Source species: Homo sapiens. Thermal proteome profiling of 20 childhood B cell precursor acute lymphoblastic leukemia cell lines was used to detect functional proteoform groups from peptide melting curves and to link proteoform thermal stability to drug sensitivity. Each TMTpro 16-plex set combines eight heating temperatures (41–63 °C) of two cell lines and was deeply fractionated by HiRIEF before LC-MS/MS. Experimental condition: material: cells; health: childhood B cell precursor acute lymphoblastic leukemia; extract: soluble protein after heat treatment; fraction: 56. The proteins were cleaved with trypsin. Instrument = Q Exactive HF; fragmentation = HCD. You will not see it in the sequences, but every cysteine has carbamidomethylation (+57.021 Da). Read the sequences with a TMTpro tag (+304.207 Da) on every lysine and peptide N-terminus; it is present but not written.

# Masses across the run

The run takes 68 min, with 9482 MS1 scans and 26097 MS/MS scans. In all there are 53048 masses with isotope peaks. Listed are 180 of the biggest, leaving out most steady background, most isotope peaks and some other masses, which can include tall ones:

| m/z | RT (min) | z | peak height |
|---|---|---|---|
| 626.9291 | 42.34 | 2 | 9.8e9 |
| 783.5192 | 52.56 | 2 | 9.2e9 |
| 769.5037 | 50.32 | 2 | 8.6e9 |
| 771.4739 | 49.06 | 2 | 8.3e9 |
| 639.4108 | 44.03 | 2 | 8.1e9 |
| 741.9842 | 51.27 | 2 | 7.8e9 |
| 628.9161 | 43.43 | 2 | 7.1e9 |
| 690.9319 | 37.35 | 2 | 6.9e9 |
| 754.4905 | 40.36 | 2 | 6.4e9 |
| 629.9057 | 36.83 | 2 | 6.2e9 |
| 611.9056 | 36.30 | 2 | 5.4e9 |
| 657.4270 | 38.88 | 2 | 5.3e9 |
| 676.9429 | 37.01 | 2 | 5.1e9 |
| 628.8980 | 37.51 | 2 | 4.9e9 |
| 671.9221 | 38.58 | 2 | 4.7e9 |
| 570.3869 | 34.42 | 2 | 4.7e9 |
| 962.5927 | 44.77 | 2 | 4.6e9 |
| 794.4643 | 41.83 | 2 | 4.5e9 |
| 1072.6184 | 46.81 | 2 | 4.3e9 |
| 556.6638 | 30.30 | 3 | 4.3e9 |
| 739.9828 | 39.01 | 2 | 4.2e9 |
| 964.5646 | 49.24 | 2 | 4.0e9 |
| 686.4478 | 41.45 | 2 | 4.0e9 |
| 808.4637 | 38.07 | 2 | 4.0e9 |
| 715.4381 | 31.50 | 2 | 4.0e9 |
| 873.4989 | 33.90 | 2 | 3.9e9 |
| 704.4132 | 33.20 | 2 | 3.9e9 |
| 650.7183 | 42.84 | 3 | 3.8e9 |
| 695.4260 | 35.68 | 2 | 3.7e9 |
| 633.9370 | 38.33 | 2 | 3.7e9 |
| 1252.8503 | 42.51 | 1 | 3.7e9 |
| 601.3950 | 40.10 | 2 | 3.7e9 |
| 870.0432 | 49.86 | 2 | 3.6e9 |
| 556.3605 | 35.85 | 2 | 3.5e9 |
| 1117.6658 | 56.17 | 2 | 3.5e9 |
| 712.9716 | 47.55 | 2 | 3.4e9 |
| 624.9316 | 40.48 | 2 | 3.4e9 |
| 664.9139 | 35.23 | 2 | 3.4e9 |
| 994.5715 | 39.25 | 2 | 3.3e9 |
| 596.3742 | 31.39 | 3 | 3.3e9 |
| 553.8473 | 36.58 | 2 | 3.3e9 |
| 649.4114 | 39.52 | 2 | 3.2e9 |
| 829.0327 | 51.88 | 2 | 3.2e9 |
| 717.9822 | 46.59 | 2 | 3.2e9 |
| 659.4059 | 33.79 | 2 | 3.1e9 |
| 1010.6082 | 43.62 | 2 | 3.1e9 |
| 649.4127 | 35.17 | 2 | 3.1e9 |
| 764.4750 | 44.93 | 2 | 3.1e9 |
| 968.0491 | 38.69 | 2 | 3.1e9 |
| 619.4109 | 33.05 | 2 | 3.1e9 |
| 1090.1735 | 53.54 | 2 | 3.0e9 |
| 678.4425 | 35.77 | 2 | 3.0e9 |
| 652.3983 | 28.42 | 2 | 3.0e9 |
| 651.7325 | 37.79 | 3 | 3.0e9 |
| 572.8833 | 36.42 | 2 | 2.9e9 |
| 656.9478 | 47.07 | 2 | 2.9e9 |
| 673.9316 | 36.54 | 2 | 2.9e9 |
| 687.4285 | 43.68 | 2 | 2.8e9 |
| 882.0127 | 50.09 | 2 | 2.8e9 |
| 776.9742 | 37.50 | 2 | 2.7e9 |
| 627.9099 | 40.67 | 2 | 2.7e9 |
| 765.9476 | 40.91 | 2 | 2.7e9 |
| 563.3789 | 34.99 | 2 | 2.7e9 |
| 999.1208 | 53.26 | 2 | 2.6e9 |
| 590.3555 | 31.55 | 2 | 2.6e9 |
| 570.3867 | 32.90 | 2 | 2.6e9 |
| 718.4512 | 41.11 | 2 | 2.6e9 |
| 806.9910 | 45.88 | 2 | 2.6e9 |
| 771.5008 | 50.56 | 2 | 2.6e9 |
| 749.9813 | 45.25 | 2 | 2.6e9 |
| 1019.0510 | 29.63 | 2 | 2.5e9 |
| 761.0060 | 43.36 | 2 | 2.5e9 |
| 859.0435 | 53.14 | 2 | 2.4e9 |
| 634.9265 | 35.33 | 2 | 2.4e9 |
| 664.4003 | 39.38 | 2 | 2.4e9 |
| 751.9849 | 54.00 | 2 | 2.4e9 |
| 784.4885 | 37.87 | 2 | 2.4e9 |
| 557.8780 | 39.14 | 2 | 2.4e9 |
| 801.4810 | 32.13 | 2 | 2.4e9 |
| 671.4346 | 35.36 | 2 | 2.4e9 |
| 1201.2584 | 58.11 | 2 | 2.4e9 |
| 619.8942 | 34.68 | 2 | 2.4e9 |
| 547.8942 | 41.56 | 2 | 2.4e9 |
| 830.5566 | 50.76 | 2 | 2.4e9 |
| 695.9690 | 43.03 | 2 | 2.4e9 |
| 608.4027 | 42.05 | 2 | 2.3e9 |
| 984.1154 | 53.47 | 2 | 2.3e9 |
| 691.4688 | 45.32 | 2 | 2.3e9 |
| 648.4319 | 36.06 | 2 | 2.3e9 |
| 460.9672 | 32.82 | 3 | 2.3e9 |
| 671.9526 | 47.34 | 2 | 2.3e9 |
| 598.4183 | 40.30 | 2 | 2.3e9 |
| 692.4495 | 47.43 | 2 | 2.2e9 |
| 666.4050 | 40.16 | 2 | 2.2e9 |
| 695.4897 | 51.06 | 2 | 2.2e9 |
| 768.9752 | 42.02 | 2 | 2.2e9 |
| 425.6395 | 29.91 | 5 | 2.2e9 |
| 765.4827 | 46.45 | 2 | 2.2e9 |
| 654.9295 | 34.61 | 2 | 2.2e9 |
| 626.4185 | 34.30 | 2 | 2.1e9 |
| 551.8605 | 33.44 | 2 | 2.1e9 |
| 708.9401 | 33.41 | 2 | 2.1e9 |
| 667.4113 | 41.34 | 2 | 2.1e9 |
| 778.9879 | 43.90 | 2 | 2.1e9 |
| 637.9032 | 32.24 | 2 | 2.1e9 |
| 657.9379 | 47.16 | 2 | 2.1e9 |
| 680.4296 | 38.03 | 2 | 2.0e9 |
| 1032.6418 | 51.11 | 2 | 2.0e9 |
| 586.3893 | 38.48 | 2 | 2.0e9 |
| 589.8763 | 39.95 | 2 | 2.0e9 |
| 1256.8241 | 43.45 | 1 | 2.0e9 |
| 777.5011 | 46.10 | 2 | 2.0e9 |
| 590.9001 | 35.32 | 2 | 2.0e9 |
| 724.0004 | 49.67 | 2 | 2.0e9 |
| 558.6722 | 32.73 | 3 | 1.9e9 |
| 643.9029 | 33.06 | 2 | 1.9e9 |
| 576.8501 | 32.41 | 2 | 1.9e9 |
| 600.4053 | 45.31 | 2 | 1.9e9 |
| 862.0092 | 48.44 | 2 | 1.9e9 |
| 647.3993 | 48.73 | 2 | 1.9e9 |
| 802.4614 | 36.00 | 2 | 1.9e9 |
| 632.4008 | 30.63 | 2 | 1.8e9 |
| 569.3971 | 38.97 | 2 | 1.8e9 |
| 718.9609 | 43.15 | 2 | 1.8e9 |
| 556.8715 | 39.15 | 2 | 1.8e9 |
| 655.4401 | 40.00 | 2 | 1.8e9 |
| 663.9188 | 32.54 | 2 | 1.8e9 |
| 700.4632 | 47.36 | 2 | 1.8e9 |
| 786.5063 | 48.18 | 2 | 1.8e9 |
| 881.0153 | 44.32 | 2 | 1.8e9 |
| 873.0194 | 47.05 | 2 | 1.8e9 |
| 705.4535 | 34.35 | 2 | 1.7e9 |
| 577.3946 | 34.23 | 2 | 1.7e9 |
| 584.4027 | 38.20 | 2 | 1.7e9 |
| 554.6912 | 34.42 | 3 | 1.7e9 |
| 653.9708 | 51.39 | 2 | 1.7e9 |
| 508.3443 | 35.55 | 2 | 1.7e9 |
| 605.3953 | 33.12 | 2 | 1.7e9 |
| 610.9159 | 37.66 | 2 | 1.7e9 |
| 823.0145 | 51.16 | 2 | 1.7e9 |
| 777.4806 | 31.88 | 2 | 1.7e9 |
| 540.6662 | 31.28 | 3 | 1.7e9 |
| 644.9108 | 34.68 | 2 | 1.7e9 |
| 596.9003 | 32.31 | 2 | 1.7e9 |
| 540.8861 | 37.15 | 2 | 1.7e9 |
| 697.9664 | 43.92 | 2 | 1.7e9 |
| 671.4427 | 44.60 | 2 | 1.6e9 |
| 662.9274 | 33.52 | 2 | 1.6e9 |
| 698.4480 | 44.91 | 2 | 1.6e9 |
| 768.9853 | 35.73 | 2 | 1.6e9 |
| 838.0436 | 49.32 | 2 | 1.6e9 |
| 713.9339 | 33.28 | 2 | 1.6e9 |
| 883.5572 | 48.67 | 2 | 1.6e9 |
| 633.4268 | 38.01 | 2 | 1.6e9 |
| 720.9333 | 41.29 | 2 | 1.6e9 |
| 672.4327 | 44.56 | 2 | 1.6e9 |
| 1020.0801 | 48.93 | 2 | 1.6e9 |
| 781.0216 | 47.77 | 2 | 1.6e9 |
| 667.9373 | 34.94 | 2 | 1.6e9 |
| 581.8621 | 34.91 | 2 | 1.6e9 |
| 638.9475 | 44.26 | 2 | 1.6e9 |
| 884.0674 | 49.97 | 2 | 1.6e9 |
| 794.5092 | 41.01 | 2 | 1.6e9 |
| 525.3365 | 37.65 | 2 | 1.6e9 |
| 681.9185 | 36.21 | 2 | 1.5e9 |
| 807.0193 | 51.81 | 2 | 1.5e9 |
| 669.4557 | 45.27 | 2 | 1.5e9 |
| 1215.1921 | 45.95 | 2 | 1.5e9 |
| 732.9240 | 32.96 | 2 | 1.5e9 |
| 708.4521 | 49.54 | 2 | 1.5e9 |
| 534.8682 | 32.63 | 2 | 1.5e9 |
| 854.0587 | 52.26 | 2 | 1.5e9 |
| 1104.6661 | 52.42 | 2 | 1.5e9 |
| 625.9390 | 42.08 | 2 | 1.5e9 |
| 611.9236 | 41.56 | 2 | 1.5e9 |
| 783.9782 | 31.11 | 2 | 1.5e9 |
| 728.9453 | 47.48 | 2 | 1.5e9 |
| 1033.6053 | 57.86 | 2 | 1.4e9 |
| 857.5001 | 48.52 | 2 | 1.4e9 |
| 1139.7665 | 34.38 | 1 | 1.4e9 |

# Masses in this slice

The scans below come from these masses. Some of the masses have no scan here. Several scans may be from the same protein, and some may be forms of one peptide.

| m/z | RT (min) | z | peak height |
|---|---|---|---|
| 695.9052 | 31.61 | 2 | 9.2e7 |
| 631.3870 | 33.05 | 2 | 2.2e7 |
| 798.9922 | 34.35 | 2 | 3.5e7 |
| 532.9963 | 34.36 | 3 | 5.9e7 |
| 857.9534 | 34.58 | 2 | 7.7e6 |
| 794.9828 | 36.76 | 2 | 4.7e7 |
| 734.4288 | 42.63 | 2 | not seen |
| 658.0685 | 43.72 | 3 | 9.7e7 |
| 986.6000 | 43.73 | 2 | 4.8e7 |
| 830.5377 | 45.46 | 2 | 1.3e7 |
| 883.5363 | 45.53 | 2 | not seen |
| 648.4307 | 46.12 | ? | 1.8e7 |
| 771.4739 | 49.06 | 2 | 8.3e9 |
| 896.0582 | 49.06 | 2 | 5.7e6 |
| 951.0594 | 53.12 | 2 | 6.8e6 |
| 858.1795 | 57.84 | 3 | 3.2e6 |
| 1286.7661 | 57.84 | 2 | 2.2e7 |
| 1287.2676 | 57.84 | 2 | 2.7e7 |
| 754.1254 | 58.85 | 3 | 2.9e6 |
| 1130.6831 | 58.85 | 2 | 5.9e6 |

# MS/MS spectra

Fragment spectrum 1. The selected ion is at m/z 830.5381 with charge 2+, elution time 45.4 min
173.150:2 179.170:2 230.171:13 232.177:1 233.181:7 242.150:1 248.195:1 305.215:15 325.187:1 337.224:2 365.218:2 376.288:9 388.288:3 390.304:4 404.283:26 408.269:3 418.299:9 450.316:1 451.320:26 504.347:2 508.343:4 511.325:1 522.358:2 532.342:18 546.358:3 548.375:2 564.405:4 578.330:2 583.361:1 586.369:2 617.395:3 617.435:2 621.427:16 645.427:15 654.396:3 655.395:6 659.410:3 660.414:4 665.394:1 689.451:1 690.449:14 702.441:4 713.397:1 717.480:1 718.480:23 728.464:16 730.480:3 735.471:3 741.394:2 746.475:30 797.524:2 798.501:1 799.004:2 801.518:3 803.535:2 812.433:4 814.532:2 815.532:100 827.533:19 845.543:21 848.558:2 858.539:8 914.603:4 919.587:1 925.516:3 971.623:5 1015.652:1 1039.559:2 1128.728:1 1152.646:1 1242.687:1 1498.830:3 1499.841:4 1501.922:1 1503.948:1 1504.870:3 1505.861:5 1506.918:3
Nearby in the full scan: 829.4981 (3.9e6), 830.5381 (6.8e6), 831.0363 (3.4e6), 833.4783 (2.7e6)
Best match: VQLTVPPGIK
Confidence: confident
Protein: Transport and Golgi organization protein 1 homolog (MIA3, Q5JRA6)
Peak labels: 242.150 -> int. QL | 305.215 -> cleaved tag | 365.218 -> int. PPGI | 376.288 -> a1 | 404.283 -> b1 | 408.269 -> y5²⁺ | 451.320 -> y1 | 504.347 -> a2 | 532.342 -> b2 | 564.405 -> y2 | 617.435 -> a3 | 621.427 -> y3 | 645.427 -> b3 | 718.480 -> y4 | 728.464 -> b4-H2O | 746.475 -> b4 | 798.501 -> y5-NH3 | 815.532 -> y5 | 827.533 -> b5-H2O | 845.543 -> b5 | 914.603 -> y6 | 1015.652 -> y7 | 1128.728 -> y8

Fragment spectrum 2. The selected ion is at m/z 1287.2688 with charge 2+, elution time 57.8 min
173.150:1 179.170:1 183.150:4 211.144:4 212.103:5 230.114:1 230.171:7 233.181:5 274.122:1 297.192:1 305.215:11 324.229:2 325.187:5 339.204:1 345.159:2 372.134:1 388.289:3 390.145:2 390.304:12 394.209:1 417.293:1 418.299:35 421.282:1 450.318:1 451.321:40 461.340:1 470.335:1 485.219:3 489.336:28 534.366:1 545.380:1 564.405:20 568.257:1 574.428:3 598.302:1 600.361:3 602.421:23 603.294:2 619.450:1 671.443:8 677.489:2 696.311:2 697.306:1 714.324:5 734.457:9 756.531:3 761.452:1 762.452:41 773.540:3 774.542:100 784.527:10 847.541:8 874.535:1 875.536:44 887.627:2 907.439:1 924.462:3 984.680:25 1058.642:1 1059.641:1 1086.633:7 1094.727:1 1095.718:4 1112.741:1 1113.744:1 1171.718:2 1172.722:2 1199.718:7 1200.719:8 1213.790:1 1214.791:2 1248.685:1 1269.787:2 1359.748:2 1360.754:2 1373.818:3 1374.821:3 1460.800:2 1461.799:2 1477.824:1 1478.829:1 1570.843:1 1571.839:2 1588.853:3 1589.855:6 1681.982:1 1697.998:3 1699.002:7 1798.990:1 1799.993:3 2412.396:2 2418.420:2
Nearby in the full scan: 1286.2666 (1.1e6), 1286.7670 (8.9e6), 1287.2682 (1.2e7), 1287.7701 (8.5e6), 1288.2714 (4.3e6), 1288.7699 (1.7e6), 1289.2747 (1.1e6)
Best match: IALCLPNICTQPIPLLK isolated at M+1
Confidence: confident
Protein: Poly(ADP-ribose) glycohydrolase (PARG, Q86W56)
Peak labels: 183.150 -> int. LP-CO | 211.144 -> int. LP | 212.103 -> int. PN | 230.114 -> int. TQ | 274.122 -> int. LC | 305.215 -> cleaved tag | 324.229 -> int. IPL | 325.187 -> int. LPN | 339.204 -> int. QPI | 345.159 -> int. ALC | 372.134 -> int. CTQ-H2O | 390.145 -> int. CTQ | 390.304 -> a1 | 418.299 -> b1 | 421.282 -> int. PIPL | 451.321 -> y1 | 461.340 -> a2 | 485.219 -> int. CLPN | 489.336 -> b2 | 534.366 -> int. PIPLL | 564.405 -> y2 | 574.428 -> a3 | 602.421 -> b3 | 677.489 -> y3 | 714.324 -> int. PNICTQ | 734.457 -> a4 | 756.531 -> y4-H2O | 762.452 -> b4 | 774.542 -> y4 | 847.541 -> a5 | 875.536 -> b5 | 887.627 -> y5 | 984.680 -> y6 | 1058.642 -> a7 | 1059.641 -> a7 13C | 1086.633 -> b7 | 1095.718 -> y7-NH3 | 1112.741 -> y7 | 1113.744 -> y7 13C | 1171.718 -> a8 | 1172.722 -> a8 13C | 1199.718 -> b8 | 1200.719 -> b8 13C | 1213.790 -> y8 | 1214.791 -> y8 13C | 1359.748 -> b9 | 1360.754 -> b9 13C | 1373.818 -> y9 | 1374.821 -> y9 13C | 1460.800 -> b10 | 1461.799 -> b10 13C | 1570.843 -> b11-H2O | 1571.839 -> b11-NH3 | 1588.853 -> b11 | 1589.855 -> b11 13C | 1697.998 -> y12 | 1699.002 -> y12 13C | 1798.990 -> b13 | 1799.993 -> b13 13C

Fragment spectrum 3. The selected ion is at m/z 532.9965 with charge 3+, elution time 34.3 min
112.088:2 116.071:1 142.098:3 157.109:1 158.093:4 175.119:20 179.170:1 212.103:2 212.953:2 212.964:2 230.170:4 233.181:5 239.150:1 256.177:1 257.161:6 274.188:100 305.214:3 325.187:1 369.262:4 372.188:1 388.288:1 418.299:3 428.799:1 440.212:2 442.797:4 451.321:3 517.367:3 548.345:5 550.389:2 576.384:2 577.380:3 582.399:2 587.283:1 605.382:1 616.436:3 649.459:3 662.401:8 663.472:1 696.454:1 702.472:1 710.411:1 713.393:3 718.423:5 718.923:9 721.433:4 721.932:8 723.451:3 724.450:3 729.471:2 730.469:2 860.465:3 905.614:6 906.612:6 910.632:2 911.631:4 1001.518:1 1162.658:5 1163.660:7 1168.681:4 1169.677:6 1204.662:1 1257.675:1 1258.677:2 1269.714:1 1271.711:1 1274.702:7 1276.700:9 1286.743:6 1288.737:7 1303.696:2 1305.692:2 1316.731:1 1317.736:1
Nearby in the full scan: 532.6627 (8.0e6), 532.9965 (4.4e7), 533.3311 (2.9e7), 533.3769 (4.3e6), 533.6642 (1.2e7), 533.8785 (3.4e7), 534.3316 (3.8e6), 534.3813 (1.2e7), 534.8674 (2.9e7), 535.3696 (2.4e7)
Best match: KFPNIDVR
Confidence: confident
Protein: Nck-associated protein 1-like (NCKAP1L, P55160)
Peak labels: 112.088 -> immonium R-NH3 | 157.109 -> y1-H2O | 158.093 -> y1-NH3 | 175.119 -> y1 | 212.103 -> int. PN | 256.177 -> y2-H2O | 257.161 -> y2-NH3 | 274.188 -> y2 | 305.214 -> cleaved tag | 325.187 -> int. PNI | 369.262 -> b1²⁺ | 372.188 -> y3-NH3 | 440.212 -> int. PNID | 442.797 -> b2²⁺ | 548.345 -> b4²⁺ | 662.401 -> b6²⁺ | 713.393 -> y6 | 860.465 -> y7

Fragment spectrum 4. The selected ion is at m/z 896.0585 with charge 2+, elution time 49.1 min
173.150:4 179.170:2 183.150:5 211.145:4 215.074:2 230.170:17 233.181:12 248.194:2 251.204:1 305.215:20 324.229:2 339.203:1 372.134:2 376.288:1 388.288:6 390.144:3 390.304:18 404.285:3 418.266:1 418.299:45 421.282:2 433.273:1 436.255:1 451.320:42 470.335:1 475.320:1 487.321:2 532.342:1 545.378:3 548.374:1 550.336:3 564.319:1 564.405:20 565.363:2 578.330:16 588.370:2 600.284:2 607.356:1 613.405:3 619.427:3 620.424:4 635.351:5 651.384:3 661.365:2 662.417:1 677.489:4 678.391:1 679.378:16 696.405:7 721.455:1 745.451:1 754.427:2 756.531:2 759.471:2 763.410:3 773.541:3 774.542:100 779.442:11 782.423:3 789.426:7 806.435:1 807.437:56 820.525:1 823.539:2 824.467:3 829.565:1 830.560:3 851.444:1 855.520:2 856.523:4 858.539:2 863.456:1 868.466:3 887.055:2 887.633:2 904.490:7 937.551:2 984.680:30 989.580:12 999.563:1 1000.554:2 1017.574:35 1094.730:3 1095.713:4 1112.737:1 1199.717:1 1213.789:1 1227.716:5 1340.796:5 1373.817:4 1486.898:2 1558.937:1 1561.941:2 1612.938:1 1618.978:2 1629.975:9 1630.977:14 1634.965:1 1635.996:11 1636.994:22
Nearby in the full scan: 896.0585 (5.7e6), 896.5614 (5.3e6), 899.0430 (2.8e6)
Best match: ICTQPIPLLK
Confidence: confident
Protein: Poly(ADP-ribose) glycohydrolase (PARG, Q86W56)
Peak labels: 183.150 -> int. PI-CO | 211.145 -> int. PI | 305.215 -> cleaved tag | 324.229 -> int. IPL | 339.203 -> int. QPI | 372.134 -> int. CTQ-H2O | 390.144 -> int. CTQ | 390.304 -> a1 | 418.299 -> b1 | 421.282 -> int. PIPL | 436.255 -> int. QPIP | 451.320 -> y1 | 550.336 -> a2 | 564.405 -> y2 | 578.330 -> b2 | 651.384 -> a3 | 661.365 -> b3-H2O | 677.489 -> y3 | 679.378 -> b3 | 756.531 -> y4-H2O | 774.542 -> y4 | 779.442 -> a4 | 789.426 -> b4-H2O | 807.437 -> b4 | 887.055 -> precursor-H2O²⁺ | 887.633 -> y5 | 904.490 -> b5 | 984.680 -> y6 | 989.580 -> a6 | 999.563 -> b6-H2O | 1000.554 -> b6-NH3 | 1017.574 -> b6 | 1095.713 -> y7-NH3 | 1112.737 -> y7 | 1199.717 -> a8 | 1213.789 -> y8 | 1227.716 -> b8 | 1340.796 -> b9 | 1373.817 -> y9

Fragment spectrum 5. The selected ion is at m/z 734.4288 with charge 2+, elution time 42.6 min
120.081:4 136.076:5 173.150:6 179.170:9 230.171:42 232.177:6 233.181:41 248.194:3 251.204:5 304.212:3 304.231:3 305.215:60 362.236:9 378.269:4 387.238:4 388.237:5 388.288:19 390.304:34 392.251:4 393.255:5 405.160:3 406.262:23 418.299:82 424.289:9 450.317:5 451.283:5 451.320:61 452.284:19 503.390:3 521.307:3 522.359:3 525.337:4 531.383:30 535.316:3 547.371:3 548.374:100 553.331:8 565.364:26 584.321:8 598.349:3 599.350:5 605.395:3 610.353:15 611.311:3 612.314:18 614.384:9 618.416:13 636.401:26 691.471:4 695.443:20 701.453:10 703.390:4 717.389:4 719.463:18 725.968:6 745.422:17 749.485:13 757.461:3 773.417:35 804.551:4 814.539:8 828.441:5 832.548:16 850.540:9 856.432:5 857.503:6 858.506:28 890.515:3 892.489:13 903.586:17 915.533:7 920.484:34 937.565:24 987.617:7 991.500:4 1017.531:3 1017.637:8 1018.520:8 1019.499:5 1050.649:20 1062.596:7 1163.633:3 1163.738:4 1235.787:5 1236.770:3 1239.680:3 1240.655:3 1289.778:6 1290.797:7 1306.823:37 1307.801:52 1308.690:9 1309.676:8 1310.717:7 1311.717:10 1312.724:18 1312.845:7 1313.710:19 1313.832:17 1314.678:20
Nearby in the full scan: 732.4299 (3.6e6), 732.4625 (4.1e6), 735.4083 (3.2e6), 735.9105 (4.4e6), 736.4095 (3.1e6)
Best match: TFGYFPK
Confidence: confident
Protein: Transport and Golgi organization protein 1 homolog (MIA3, Q5JRA6)
Peak labels: 120.081 -> immonium F | 136.076 -> immonium Y | 305.215 -> cleaved tag | 378.269 -> a1 | 406.262 -> b1 | 451.320 -> y1 | 525.337 -> a2 | 535.316 -> b2-H2O | 548.374 -> y2 | 553.331 -> b2 | 610.353 -> b3 | 695.443 -> y3 | 745.422 -> a4 | 773.417 -> b4 | 858.506 -> y4 | 892.489 -> a5 | 915.533 -> y5 | 920.484 -> b5 | 1017.531 -> b6 | 1062.596 -> y6

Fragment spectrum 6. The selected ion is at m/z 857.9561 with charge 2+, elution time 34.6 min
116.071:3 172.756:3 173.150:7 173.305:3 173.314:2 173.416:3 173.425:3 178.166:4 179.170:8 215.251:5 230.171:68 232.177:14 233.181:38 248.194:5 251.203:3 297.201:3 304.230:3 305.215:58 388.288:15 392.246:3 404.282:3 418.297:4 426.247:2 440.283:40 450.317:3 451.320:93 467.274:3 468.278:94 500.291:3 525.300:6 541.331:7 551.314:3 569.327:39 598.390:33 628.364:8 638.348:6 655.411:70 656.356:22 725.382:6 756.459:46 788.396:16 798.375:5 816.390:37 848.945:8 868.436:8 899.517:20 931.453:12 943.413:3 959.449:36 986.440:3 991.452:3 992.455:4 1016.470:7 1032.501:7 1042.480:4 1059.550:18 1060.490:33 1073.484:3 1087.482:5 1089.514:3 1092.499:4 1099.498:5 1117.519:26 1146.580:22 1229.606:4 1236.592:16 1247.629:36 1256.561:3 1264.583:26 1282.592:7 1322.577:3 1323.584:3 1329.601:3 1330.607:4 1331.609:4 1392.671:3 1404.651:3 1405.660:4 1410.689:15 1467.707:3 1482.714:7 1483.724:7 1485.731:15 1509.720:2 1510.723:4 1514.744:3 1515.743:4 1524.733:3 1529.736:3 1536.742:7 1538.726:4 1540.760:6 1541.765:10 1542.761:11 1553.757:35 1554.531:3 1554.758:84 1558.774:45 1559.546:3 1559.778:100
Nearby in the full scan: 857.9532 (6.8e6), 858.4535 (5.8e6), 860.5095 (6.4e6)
Best match: YTSCE[Methyl]TGFK
Confidence: fairly confident
Protein: Cytosolic purine 5'-nucleotidase (NT5C2, P49902)
Peak labels: 305.215 -> cleaved tag | 440.283 -> a1 | 451.320 -> y1 | 468.278 -> b1 | 541.331 -> a2 | 551.314 -> b2-H2O | 569.327 -> b2 | 598.390 -> y2 | 628.364 -> a3 | 638.348 -> b3-H2O | 655.411 -> y3 | 656.356 -> b3 | 756.459 -> y4 | 788.396 -> a4 | 798.375 -> b4-H2O | 816.390 -> b4 | 848.945 -> precursor-H2O²⁺ | 899.517 -> y5 | 931.453 -> a5 | 959.449 -> b5 | 1032.501 -> a6 | 1042.480 -> b6-H2O | 1059.550 -> y6 | 1060.490 -> b6 | 1099.498 -> b7-H2O | 1117.519 -> b7 | 1146.580 -> y7 | 1236.592 -> a8 | 1247.629 -> y8 | 1264.583 -> b8

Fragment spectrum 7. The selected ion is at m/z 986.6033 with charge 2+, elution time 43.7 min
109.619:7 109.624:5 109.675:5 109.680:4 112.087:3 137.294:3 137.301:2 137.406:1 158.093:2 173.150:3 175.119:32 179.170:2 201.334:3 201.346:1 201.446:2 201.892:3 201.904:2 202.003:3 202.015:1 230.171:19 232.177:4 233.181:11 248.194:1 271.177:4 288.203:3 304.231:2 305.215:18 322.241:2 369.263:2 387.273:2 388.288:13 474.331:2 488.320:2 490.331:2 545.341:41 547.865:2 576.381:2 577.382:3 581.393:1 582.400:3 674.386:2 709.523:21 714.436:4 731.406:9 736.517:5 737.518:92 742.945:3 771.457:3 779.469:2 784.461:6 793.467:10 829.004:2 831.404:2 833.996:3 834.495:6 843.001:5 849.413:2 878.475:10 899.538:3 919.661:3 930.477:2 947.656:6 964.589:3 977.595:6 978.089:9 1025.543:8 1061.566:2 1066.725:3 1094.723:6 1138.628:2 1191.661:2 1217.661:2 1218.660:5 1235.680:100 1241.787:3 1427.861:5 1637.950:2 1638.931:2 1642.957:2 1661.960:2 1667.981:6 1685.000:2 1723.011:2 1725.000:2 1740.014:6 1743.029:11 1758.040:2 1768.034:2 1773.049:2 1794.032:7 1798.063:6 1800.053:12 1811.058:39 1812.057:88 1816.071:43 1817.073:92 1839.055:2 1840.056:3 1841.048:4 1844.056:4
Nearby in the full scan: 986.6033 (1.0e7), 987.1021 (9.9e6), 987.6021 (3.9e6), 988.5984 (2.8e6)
Best match: KPLFFGEGTVLR
Confidence: confident
Protein: Cytosolic purine 5'-nucleotidase (NT5C2, P49902)
Peak labels: 112.087 -> immonium R-NH3 | 158.093 -> y1-NH3 | 175.119 -> y1 | 271.177 -> y2-NH3 | 288.203 -> y2 | 305.215 -> cleaved tag | 369.263 -> y3-H2O | 387.273 -> y3 | 488.320 -> y4 | 545.341 -> y5 | 674.386 -> y6 | 709.523 -> a1 | 714.436 -> b7²⁺ | 731.406 -> y7 | 737.518 -> b1 | 742.945 -> b8²⁺ | 784.461 -> b9-H2O²⁺ | 793.467 -> b9²⁺ | 833.996 -> b10-H2O²⁺ | 834.495 -> b10-NH3²⁺ | 843.001 -> b10²⁺ | 878.475 -> y8 | 899.538 -> b11²⁺ | 919.661 -> a3 | 947.656 -> b3 | 977.595 -> precursor-H2O²⁺ | 978.089 -> precursor-NH3²⁺ | 1025.543 -> y9 | 1066.725 -> a4 | 1094.723 -> b4 | 1138.628 -> y10 | 1217.661 -> y11-H2O | 1218.660 -> y11-NH3 | 1235.680 -> y11 | 1241.787 -> b5 | 1427.861 -> b7 | 1667.981 -> b10-NH3 | 1685.000 -> b10

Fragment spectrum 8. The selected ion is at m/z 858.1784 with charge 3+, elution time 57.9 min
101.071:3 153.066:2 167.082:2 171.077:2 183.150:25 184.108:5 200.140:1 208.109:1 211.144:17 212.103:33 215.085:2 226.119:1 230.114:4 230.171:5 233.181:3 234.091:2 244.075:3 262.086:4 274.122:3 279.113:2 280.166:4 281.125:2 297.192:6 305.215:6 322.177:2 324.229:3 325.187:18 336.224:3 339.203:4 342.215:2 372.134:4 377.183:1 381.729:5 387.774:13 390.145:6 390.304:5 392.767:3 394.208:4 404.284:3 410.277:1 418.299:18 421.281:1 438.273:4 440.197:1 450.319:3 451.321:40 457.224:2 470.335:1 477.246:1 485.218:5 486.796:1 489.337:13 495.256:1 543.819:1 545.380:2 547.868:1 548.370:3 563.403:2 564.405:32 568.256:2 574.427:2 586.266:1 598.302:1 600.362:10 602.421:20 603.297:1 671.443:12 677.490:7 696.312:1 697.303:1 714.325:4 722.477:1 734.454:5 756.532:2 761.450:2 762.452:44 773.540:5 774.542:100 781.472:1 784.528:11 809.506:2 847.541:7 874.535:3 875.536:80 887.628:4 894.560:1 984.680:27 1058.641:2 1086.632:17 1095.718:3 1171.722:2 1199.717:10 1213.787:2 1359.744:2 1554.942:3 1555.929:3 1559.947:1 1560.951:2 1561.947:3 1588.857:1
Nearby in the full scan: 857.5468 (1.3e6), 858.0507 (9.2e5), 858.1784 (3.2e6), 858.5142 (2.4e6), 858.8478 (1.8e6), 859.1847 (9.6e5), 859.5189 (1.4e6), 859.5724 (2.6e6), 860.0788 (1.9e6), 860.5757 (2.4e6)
Compared with scan 4, this peptide measures about 781.41 Da heavier. The peaks in common include scan 4's b1, y1, y2, y3, y4, y5, y6 and y8. Moved by the same mass: that scan's b2 to 1359.744 (b9 here), b4 to 1588.857 (b11 here).
Best match: IALCLPNICTQPIPLLK
Confidence: confident
Protein: Poly(ADP-ribose) glycohydrolase (PARG, Q86W56)
Peak labels: 101.071 -> immonium Q | 183.150 -> int. LP-CO | 184.108 -> int. PN-CO | 211.144 -> int. LP | 212.103 -> int. PN | 226.119 -> int. QP | 230.114 -> int. TQ | 234.091 -> int. CT-CO | 244.075 -> int. CT-H2O | 262.086 -> int. CT | 274.122 -> int. LC | 305.215 -> cleaved tag | 324.229 -> int. IPL | 325.187 -> int. LPN | 339.203 -> int. QPI | 372.134 -> int. CTQ-H2O | 387.774 -> y4²⁺ | 390.145 -> int. CTQ | 390.304 -> a1 | 418.299 -> b1 | 421.281 -> int. PIPL | 438.273 -> int. LPNI | 451.321 -> y1 | 485.218 -> int. CLPN | 489.337 -> b2 | 564.405 -> y2 | 574.427 -> a3 | 586.266 -> int. PNICT | 602.421 -> b3 | 677.490 -> y3 | 714.325 -> int. PNICTQ | 734.454 -> a4 | 756.532 -> y4-H2O | 762.452 -> b4 | 774.542 -> y4 | 847.541 -> a5 | 875.536 -> b5 | 887.628 -> y5 | 984.680 -> y6 | 1058.641 -> a7 | 1086.632 -> b7 | 1095.718 -> y7-NH3 | 1171.722 -> a8 | 1199.717 -> b8 | 1213.787 -> y8 | 1359.744 -> b9 | 1588.857 -> b11

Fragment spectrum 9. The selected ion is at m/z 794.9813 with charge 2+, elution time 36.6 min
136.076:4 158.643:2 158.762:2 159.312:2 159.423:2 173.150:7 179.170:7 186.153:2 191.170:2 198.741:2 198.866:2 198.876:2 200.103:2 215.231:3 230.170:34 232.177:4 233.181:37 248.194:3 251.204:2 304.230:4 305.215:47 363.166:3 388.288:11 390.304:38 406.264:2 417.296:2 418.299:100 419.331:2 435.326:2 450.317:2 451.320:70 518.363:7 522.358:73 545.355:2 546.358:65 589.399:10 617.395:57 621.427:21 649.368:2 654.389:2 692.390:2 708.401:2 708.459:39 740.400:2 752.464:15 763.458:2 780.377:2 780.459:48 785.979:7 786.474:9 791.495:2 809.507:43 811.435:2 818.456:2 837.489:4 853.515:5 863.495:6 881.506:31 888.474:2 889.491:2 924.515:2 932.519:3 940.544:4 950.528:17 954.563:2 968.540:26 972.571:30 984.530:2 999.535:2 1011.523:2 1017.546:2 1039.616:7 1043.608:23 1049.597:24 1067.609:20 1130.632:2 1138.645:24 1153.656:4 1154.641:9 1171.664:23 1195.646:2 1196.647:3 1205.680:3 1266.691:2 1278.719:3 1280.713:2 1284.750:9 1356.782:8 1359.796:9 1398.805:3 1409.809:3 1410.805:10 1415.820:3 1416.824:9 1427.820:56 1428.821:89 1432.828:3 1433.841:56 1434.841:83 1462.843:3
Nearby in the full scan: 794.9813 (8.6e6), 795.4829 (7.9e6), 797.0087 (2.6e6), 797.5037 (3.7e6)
Best match: LQAYTSVAK
Confidence: confident
Protein: Nck-associated protein 1-like (NCKAP1L, P55160)
Peak labels: 136.076 -> immonium Y | 200.103 -> int. QA | 305.215 -> cleaved tag | 363.166 -> int. QAY | 390.304 -> a1 | 418.299 -> b1 | 451.320 -> y1 | 518.363 -> a2 | 522.358 -> y2 | 546.358 -> b2 | 589.399 -> a3 | 617.395 -> b3 | 621.427 -> y3 | 708.459 -> y4 | 752.464 -> a4 | 780.459 -> b4 | 785.979 -> precursor-H2O²⁺ | 786.474 -> precursor-NH3²⁺ | 791.495 -> y5-H2O | 809.507 -> y5 | 853.515 -> a5 | 863.495 -> b5-H2O | 881.506 -> b5 | 940.544 -> a6 | 950.528 -> b6-H2O | 954.563 -> y6-H2O | 968.540 -> b6 | 972.571 -> y6 | 1039.616 -> a7 | 1043.608 -> y7 | 1049.597 -> b7-H2O | 1067.609 -> b7 | 1138.645 -> b8 | 1153.656 -> y8-H2O | 1154.641 -> y8-NH3 | 1171.664 -> y8

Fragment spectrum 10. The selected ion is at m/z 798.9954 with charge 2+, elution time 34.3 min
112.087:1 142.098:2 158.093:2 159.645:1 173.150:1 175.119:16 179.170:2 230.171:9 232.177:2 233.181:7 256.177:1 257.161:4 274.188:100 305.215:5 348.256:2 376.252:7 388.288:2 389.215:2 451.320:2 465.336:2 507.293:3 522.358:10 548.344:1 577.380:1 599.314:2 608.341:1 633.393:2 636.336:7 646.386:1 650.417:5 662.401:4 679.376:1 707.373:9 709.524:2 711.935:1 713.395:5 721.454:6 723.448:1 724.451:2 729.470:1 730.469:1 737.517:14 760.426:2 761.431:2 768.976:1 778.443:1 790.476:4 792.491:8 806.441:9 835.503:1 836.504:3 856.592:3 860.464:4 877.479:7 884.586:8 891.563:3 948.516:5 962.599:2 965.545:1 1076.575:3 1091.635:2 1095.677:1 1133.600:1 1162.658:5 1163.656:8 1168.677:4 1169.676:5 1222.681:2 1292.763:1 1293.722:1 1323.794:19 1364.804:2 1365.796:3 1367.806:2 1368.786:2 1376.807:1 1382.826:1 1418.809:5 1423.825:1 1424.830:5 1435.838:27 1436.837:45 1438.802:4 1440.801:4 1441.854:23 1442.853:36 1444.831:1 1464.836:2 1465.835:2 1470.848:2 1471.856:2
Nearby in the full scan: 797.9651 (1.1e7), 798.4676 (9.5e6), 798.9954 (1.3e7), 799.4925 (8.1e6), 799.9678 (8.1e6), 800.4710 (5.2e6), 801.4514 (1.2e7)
Same neutral mass as scan 3, in a different charge state and at about the same time. The peaks in common include scan 3's b4²⁺, b6²⁺, y1, y2, y6 and y7.
Best match: KFPNIDVR
Confidence: fairly confident
Protein: Nck-associated protein 1-like (NCKAP1L, P55160)
Peak labels: 112.087 -> immonium R-NH3 | 158.093 -> y1-NH3 | 175.119 -> y1 | 256.177 -> y2-H2O | 257.161 -> y2-NH3 | 274.188 -> y2 | 305.215 -> cleaved tag | 389.215 -> y3 | 548.344 -> b4²⁺ | 599.314 -> y5-NH3 | 662.401 -> b6²⁺ | 709.524 -> a1 | 711.935 -> b7²⁺ | 713.395 -> y6 | 737.517 -> b1 | 790.476 -> precursor-NH3²⁺ | 856.592 -> a2 | 860.464 -> y7 | 884.586 -> b2 | 1095.677 -> b4 | 1323.794 -> b6

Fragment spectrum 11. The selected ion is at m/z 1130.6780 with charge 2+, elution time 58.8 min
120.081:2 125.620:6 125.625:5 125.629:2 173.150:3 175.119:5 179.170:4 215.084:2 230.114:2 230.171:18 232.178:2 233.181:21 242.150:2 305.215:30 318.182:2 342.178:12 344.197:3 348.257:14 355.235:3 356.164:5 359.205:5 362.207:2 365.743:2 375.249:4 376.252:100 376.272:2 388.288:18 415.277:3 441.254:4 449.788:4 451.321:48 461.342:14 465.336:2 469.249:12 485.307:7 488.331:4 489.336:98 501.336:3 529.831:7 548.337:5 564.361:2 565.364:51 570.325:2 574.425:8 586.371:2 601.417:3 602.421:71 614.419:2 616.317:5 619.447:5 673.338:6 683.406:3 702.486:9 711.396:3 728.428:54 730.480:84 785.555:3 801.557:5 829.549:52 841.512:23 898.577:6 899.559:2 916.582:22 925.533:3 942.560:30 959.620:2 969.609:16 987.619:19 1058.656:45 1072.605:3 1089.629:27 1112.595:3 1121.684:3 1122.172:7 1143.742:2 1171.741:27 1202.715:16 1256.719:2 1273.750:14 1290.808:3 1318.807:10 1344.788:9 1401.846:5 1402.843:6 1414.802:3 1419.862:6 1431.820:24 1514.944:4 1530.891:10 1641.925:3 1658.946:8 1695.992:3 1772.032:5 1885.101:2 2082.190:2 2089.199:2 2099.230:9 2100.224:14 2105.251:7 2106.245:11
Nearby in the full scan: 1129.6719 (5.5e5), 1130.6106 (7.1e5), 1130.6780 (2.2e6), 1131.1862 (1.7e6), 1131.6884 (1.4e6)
Best match: AIIQVSAALFTLYNK
Confidence: fairly confident
Protein: Nck-associated protein 1-like (NCKAP1L, P55160)
Peak labels: 120.081 -> immonium F | 230.114 -> int. SAA | 242.150 -> int. IQ | 305.215 -> cleaved tag | 344.197 -> int. LFT-H2O | 348.257 -> a1 | 355.235 -> int. IIQ | 362.207 -> int. LFT | 376.252 -> b1 | 451.321 -> y1 | 461.342 -> a2 | 489.336 -> b2 | 548.337 -> y2-NH3 | 565.364 -> y2 | 574.425 -> a3 | 602.421 -> b3 | 702.486 -> a4 | 711.396 -> y3-NH3 | 728.428 -> y3 | 730.480 -> b4 | 801.557 -> a5 | 829.549 -> b5 | 841.512 -> y4 | 898.577 -> b6-H2O | 899.559 -> b6-NH3 | 916.582 -> b6 | 925.533 -> y5-NH3 | 942.560 -> y5 | 959.620 -> a7 | 969.609 -> b7-H2O | 987.619 -> b7 | 1058.656 -> b8 | 1072.605 -> y6-NH3 | 1089.629 -> y6 | 1121.684 -> precursor-H2O²⁺ | 1122.172 -> precursor-NH3²⁺ | 1143.742 -> a9 | 1171.741 -> b9 | 1202.715 -> y7 | 1256.719 -> y8-NH3 | 1273.750 -> y8 | 1290.808 -> a10 | 1318.807 -> b10 | 1344.788 -> y9 | 1401.846 -> b11-H2O | 1402.843 -> b11-NH3 | 1414.802 -> y10-NH3 | 1419.862 -> b11 | 1431.820 -> y10 | 1530.891 -> y11 | 1641.925 -> y12-NH3 | 1658.946 -> y12 | 1695.992 -> b13 | 1772.032 -> y13 | 1885.101 -> y14

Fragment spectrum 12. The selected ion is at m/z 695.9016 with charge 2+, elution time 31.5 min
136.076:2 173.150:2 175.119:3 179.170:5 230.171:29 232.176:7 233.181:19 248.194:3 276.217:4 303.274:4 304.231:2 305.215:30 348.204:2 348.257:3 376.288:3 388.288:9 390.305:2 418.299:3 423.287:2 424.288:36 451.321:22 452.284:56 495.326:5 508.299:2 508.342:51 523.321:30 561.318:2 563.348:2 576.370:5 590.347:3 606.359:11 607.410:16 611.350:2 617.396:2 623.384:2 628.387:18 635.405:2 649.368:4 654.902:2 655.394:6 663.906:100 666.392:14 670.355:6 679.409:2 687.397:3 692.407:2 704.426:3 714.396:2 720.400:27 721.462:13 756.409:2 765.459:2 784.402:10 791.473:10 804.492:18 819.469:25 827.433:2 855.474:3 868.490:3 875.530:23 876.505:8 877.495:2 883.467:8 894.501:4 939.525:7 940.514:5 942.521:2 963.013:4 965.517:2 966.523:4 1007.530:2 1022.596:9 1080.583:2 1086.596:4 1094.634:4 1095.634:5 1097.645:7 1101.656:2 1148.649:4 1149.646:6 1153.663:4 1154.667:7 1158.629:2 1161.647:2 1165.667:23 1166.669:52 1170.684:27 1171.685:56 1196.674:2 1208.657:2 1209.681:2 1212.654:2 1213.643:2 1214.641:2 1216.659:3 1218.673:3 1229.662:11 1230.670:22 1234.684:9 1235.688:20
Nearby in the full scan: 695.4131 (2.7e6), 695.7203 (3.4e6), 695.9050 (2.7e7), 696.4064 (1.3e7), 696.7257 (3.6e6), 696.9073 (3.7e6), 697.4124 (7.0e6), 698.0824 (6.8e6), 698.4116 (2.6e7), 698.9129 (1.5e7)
Best match: FAM[Oxidation]NVGK
Confidence: fairly confident
Protein: Pyruvate kinase PKM (PKM, P14618)
Peak labels: 305.215 -> cleaved tag | 424.288 -> a1 | 451.321 -> y1 | 452.284 -> b1 | 495.326 -> a2 | 508.342 -> y2 | 523.321 -> b2 | 606.359 -> b3-CH4SO | 607.410 -> y3 | 663.906 -> precursor-CH4SO²⁺ | 670.355 -> b3 | 687.397 -> precursor-NH3²⁺ | 704.426 -> y4-NH3 | 720.400 -> b4-CH4SO | 756.409 -> a4 | 784.402 -> b4 | 804.492 -> y5-CH4SO | 819.469 -> b5-CH4SO | 855.474 -> a5 | 868.490 -> y5 | 875.530 -> y6-CH4SO | 883.467 -> b5 | 939.525 -> y6

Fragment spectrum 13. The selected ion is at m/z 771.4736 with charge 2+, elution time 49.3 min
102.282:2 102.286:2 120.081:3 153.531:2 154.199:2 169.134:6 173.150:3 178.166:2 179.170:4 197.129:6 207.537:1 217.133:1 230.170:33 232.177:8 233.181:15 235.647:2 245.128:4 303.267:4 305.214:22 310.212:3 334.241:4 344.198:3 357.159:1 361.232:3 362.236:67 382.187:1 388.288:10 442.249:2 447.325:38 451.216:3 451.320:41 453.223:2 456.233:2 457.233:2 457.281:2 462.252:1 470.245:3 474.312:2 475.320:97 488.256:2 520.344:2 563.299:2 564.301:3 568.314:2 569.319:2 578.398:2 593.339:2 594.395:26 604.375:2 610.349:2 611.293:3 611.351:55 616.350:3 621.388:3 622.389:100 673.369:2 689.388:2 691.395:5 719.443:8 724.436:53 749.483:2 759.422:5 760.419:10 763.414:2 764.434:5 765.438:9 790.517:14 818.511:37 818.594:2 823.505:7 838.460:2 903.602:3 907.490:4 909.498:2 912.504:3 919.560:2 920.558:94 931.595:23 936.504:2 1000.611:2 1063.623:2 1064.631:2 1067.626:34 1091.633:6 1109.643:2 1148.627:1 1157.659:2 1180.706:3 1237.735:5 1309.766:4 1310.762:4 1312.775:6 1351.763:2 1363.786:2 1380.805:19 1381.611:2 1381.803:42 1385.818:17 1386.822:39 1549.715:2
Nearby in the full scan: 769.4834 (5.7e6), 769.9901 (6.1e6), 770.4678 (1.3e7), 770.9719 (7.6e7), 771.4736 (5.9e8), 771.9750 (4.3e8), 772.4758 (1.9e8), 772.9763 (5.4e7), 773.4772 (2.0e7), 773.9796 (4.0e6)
Best match: GIFPVLCK
Confidence: confident
Protein: Pyruvate kinase PKM (PKM, P14618)
Peak labels: 120.081 -> immonium F | 169.134 -> int. PV-CO | 197.129 -> int. PV | 217.133 -> int. FP-CO | 245.128 -> int. FP | 305.214 -> cleaved tag | 310.212 -> int. PVL | 334.241 -> a1 | 344.198 -> int. FPV | 362.236 -> b1 | 447.325 -> a2 | 451.320 -> y1 | 457.281 -> int. IFPV | 470.245 -> int. PVLC | 475.320 -> b2 | 593.339 -> y2-H2O | 594.395 -> a3 | 604.375 -> b3-H2O | 611.351 -> y2 | 622.389 -> b3 | 719.443 -> b4 | 724.436 -> y3 | 790.517 -> a5 | 818.511 -> b5 | 823.505 -> y4 | 903.602 -> a6 | 920.558 -> y5 | 931.595 -> b6 | 1067.626 -> y6 | 1091.633 -> b7 | 1180.706 -> y7

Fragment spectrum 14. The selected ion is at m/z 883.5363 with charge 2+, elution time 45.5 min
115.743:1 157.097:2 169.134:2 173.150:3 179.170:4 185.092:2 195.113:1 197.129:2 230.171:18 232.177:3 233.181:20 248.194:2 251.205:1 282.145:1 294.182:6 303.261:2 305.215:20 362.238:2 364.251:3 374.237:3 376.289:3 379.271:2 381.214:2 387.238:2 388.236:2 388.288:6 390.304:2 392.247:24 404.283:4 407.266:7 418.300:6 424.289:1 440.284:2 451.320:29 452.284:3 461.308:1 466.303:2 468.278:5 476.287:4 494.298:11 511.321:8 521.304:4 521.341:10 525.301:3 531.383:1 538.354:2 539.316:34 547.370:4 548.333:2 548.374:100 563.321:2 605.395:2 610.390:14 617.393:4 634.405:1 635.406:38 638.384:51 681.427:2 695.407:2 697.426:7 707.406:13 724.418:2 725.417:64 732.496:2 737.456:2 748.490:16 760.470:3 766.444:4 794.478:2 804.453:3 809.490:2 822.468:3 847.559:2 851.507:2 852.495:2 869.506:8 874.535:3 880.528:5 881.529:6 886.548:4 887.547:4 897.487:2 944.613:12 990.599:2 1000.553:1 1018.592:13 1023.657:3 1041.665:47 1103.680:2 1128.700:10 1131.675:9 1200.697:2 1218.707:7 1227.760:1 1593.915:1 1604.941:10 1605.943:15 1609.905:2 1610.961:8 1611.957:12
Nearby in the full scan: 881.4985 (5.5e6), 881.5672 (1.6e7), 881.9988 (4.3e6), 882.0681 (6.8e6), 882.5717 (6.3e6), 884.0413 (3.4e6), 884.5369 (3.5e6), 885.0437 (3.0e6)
Best match: SFVSPPVLSPK
Confidence: fairly confident
Protein: N-alpha-acetyltransferase 35, NatC auxiliary subunit (NAA35, Q5VZE5)
Peak labels: 157.097 -> int. SP-CO | 169.134 -> int. PV-CO | 185.092 -> int. SP | 195.113 -> int. PP | 197.129 -> int. PV | 282.145 -> int. SPP | 294.182 -> int. PPV | 305.215 -> cleaved tag | 364.251 -> a1 | 381.214 -> int. VSPP | 392.247 -> b1 | 407.266 -> int. PPVL | 451.320 -> y1 | 494.298 -> int. PPVLS | 511.321 -> a2 | 521.304 -> b2-H2O | 521.341 -> y7²⁺ | 539.316 -> b2 | 548.374 -> y2 | 610.390 -> a3 | 617.393 -> y3-H2O | 635.406 -> y3 | 638.384 -> b3 | 697.426 -> a4 | 707.406 -> b4-H2O | 725.417 -> b4 | 748.490 -> y4 | 794.478 -> a5 | 804.453 -> b5-H2O | 822.468 -> b5 | 847.559 -> y5 | 874.535 -> precursor-H2O²⁺ | 944.613 -> y6 | 990.599 -> a7 | 1018.592 -> b7 | 1023.657 -> y7-H2O | 1041.665 -> y7 | 1103.680 -> a8 | 1128.700 -> y8 | 1131.675 -> b8 | 1200.697 -> b9-H2O | 1218.707 -> b9 | 1227.760 -> y9

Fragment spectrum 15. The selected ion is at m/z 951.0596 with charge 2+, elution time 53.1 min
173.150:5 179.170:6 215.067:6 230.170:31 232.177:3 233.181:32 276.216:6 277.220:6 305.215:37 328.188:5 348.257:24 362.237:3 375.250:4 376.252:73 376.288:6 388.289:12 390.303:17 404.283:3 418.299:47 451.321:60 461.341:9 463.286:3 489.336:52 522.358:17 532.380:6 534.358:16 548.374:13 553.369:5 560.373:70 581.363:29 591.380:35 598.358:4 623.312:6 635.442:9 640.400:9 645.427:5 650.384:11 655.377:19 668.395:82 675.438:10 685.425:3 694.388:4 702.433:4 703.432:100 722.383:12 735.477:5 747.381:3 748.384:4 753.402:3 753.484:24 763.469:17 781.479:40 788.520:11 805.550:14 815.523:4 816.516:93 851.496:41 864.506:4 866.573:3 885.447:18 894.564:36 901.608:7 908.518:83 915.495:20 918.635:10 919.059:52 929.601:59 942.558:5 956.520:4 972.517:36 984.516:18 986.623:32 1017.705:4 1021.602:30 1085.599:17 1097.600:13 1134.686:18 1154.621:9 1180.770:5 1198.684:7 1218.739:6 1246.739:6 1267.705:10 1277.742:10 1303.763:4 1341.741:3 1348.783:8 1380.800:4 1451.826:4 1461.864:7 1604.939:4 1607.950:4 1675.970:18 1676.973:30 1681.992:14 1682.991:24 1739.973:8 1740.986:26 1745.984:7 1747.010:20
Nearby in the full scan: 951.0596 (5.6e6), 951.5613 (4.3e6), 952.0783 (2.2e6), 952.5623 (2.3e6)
Best match: ALAE[Methyl]LLGPYGM[Oxidation]K
Confidence: fairly confident
Protein: Nck-associated protein 1-like (NCKAP1L, P55160)
Peak labels: 305.215 -> cleaved tag | 328.188 -> int. LAE[Methyl] | 348.257 -> a1 | 376.252 -> b1 | 451.321 -> y1 | 461.341 -> a2 | 489.336 -> b2 | 532.380 -> a3 | 534.358 -> y2-CH4SO | 560.373 -> b3 | 591.380 -> y3-CH4SO | 598.358 -> y2 | 655.377 -> y3 | 675.438 -> a4 | 685.425 -> b4-H2O | 703.432 -> b4 | 788.520 -> a5 | 816.516 -> b5 | 851.496 -> y5-CH4SO | 901.608 -> a6 | 908.518 -> y6-CH4SO | 915.495 -> y5 | 919.059 -> precursor-CH4SO²⁺ | 929.601 -> b6 | 972.517 -> y6 | 986.623 -> b7 | 1021.602 -> y7-CH4SO | 1085.599 -> y7 | 1134.686 -> y8-CH4SO | 1198.684 -> y8 | 1218.739 -> a9 | 1246.739 -> b9 | 1277.742 -> y9-CH4SO | 1303.763 -> b10 | 1341.741 -> y9 | 1348.783 -> y10-CH4SO | 1461.864 -> y11-CH4SO

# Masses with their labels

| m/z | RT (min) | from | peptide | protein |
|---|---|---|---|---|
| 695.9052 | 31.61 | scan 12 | FAM[Oxidation]NVGK | PKM |
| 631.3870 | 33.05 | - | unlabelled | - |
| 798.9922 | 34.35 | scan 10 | KFPNIDVR | NCKAP1L |
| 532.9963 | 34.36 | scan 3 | KFPNIDVR | NCKAP1L |
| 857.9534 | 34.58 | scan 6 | YTSCE[Methyl]TGFK | NT5C2 |
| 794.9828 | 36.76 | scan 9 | LQAYTSVAK | NCKAP1L |
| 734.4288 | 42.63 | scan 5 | TFGYFPK | MIA3 |
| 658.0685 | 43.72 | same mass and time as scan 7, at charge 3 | KPLFFGEGTVLR | NT5C2 |
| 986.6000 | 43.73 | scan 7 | KPLFFGEGTVLR | NT5C2 |
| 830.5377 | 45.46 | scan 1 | VQLTVPPGIK | MIA3 |
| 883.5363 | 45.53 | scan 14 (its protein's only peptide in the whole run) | SFVSPPVLSPK | NAA35 (rests on one peptide) |
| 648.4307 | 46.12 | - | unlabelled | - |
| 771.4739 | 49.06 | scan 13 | GIFPVLCK | PKM |
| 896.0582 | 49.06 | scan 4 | ICTQPIPLLK | PARG |
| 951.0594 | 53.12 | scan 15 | ALAE[Methyl]LLGPYGM[Oxidation]K | NCKAP1L |
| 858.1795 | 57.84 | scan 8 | IALCLPNICTQPIPLLK | PARG |
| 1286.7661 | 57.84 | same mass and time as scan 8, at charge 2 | IALCLPNICTQPIPLLK | PARG |
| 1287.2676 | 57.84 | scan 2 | IALCLPNICTQPIPLLK isolated at M+1 | PARG |
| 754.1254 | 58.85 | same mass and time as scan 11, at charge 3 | AIIQVSAALFTLYNK | NCKAP1L |
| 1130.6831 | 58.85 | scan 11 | AIIQVSAALFTLYNK | NCKAP1L |

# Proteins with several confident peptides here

- Scans 1 and 5: 2 peptides of Transport and Golgi organization protein 1 homolog (MIA3, Q5JRA6). These scans cover residues 93-99 and 364-373 of its 1907 residues.
- Scans 2, 4 and 8: 2 peptides of Poly(ADP-ribose) glycohydrolase (PARG, Q86W56). These scans cover residues 600-616 of its 976 residues.
- Scans 3, 9, 10, 11 and 15: 4 peptides of Nck-associated protein 1-like (NCKAP1L, P55160). These scans cover residues 61-68, 492-500, 839-850 and 1036-1050 of its 1127 residues.
- Scans 6 and 7: 2 peptides of Cytosolic purine 5'-nucleotidase (NT5C2, P49902). These scans cover residues 178-186 and 292-303 of its 561 residues.
- Scans 12 and 13: 2 peptides of Pyruvate kinase PKM (PKM, P14618). These scans cover residues 468-475 and 492-498 of its 531 residues.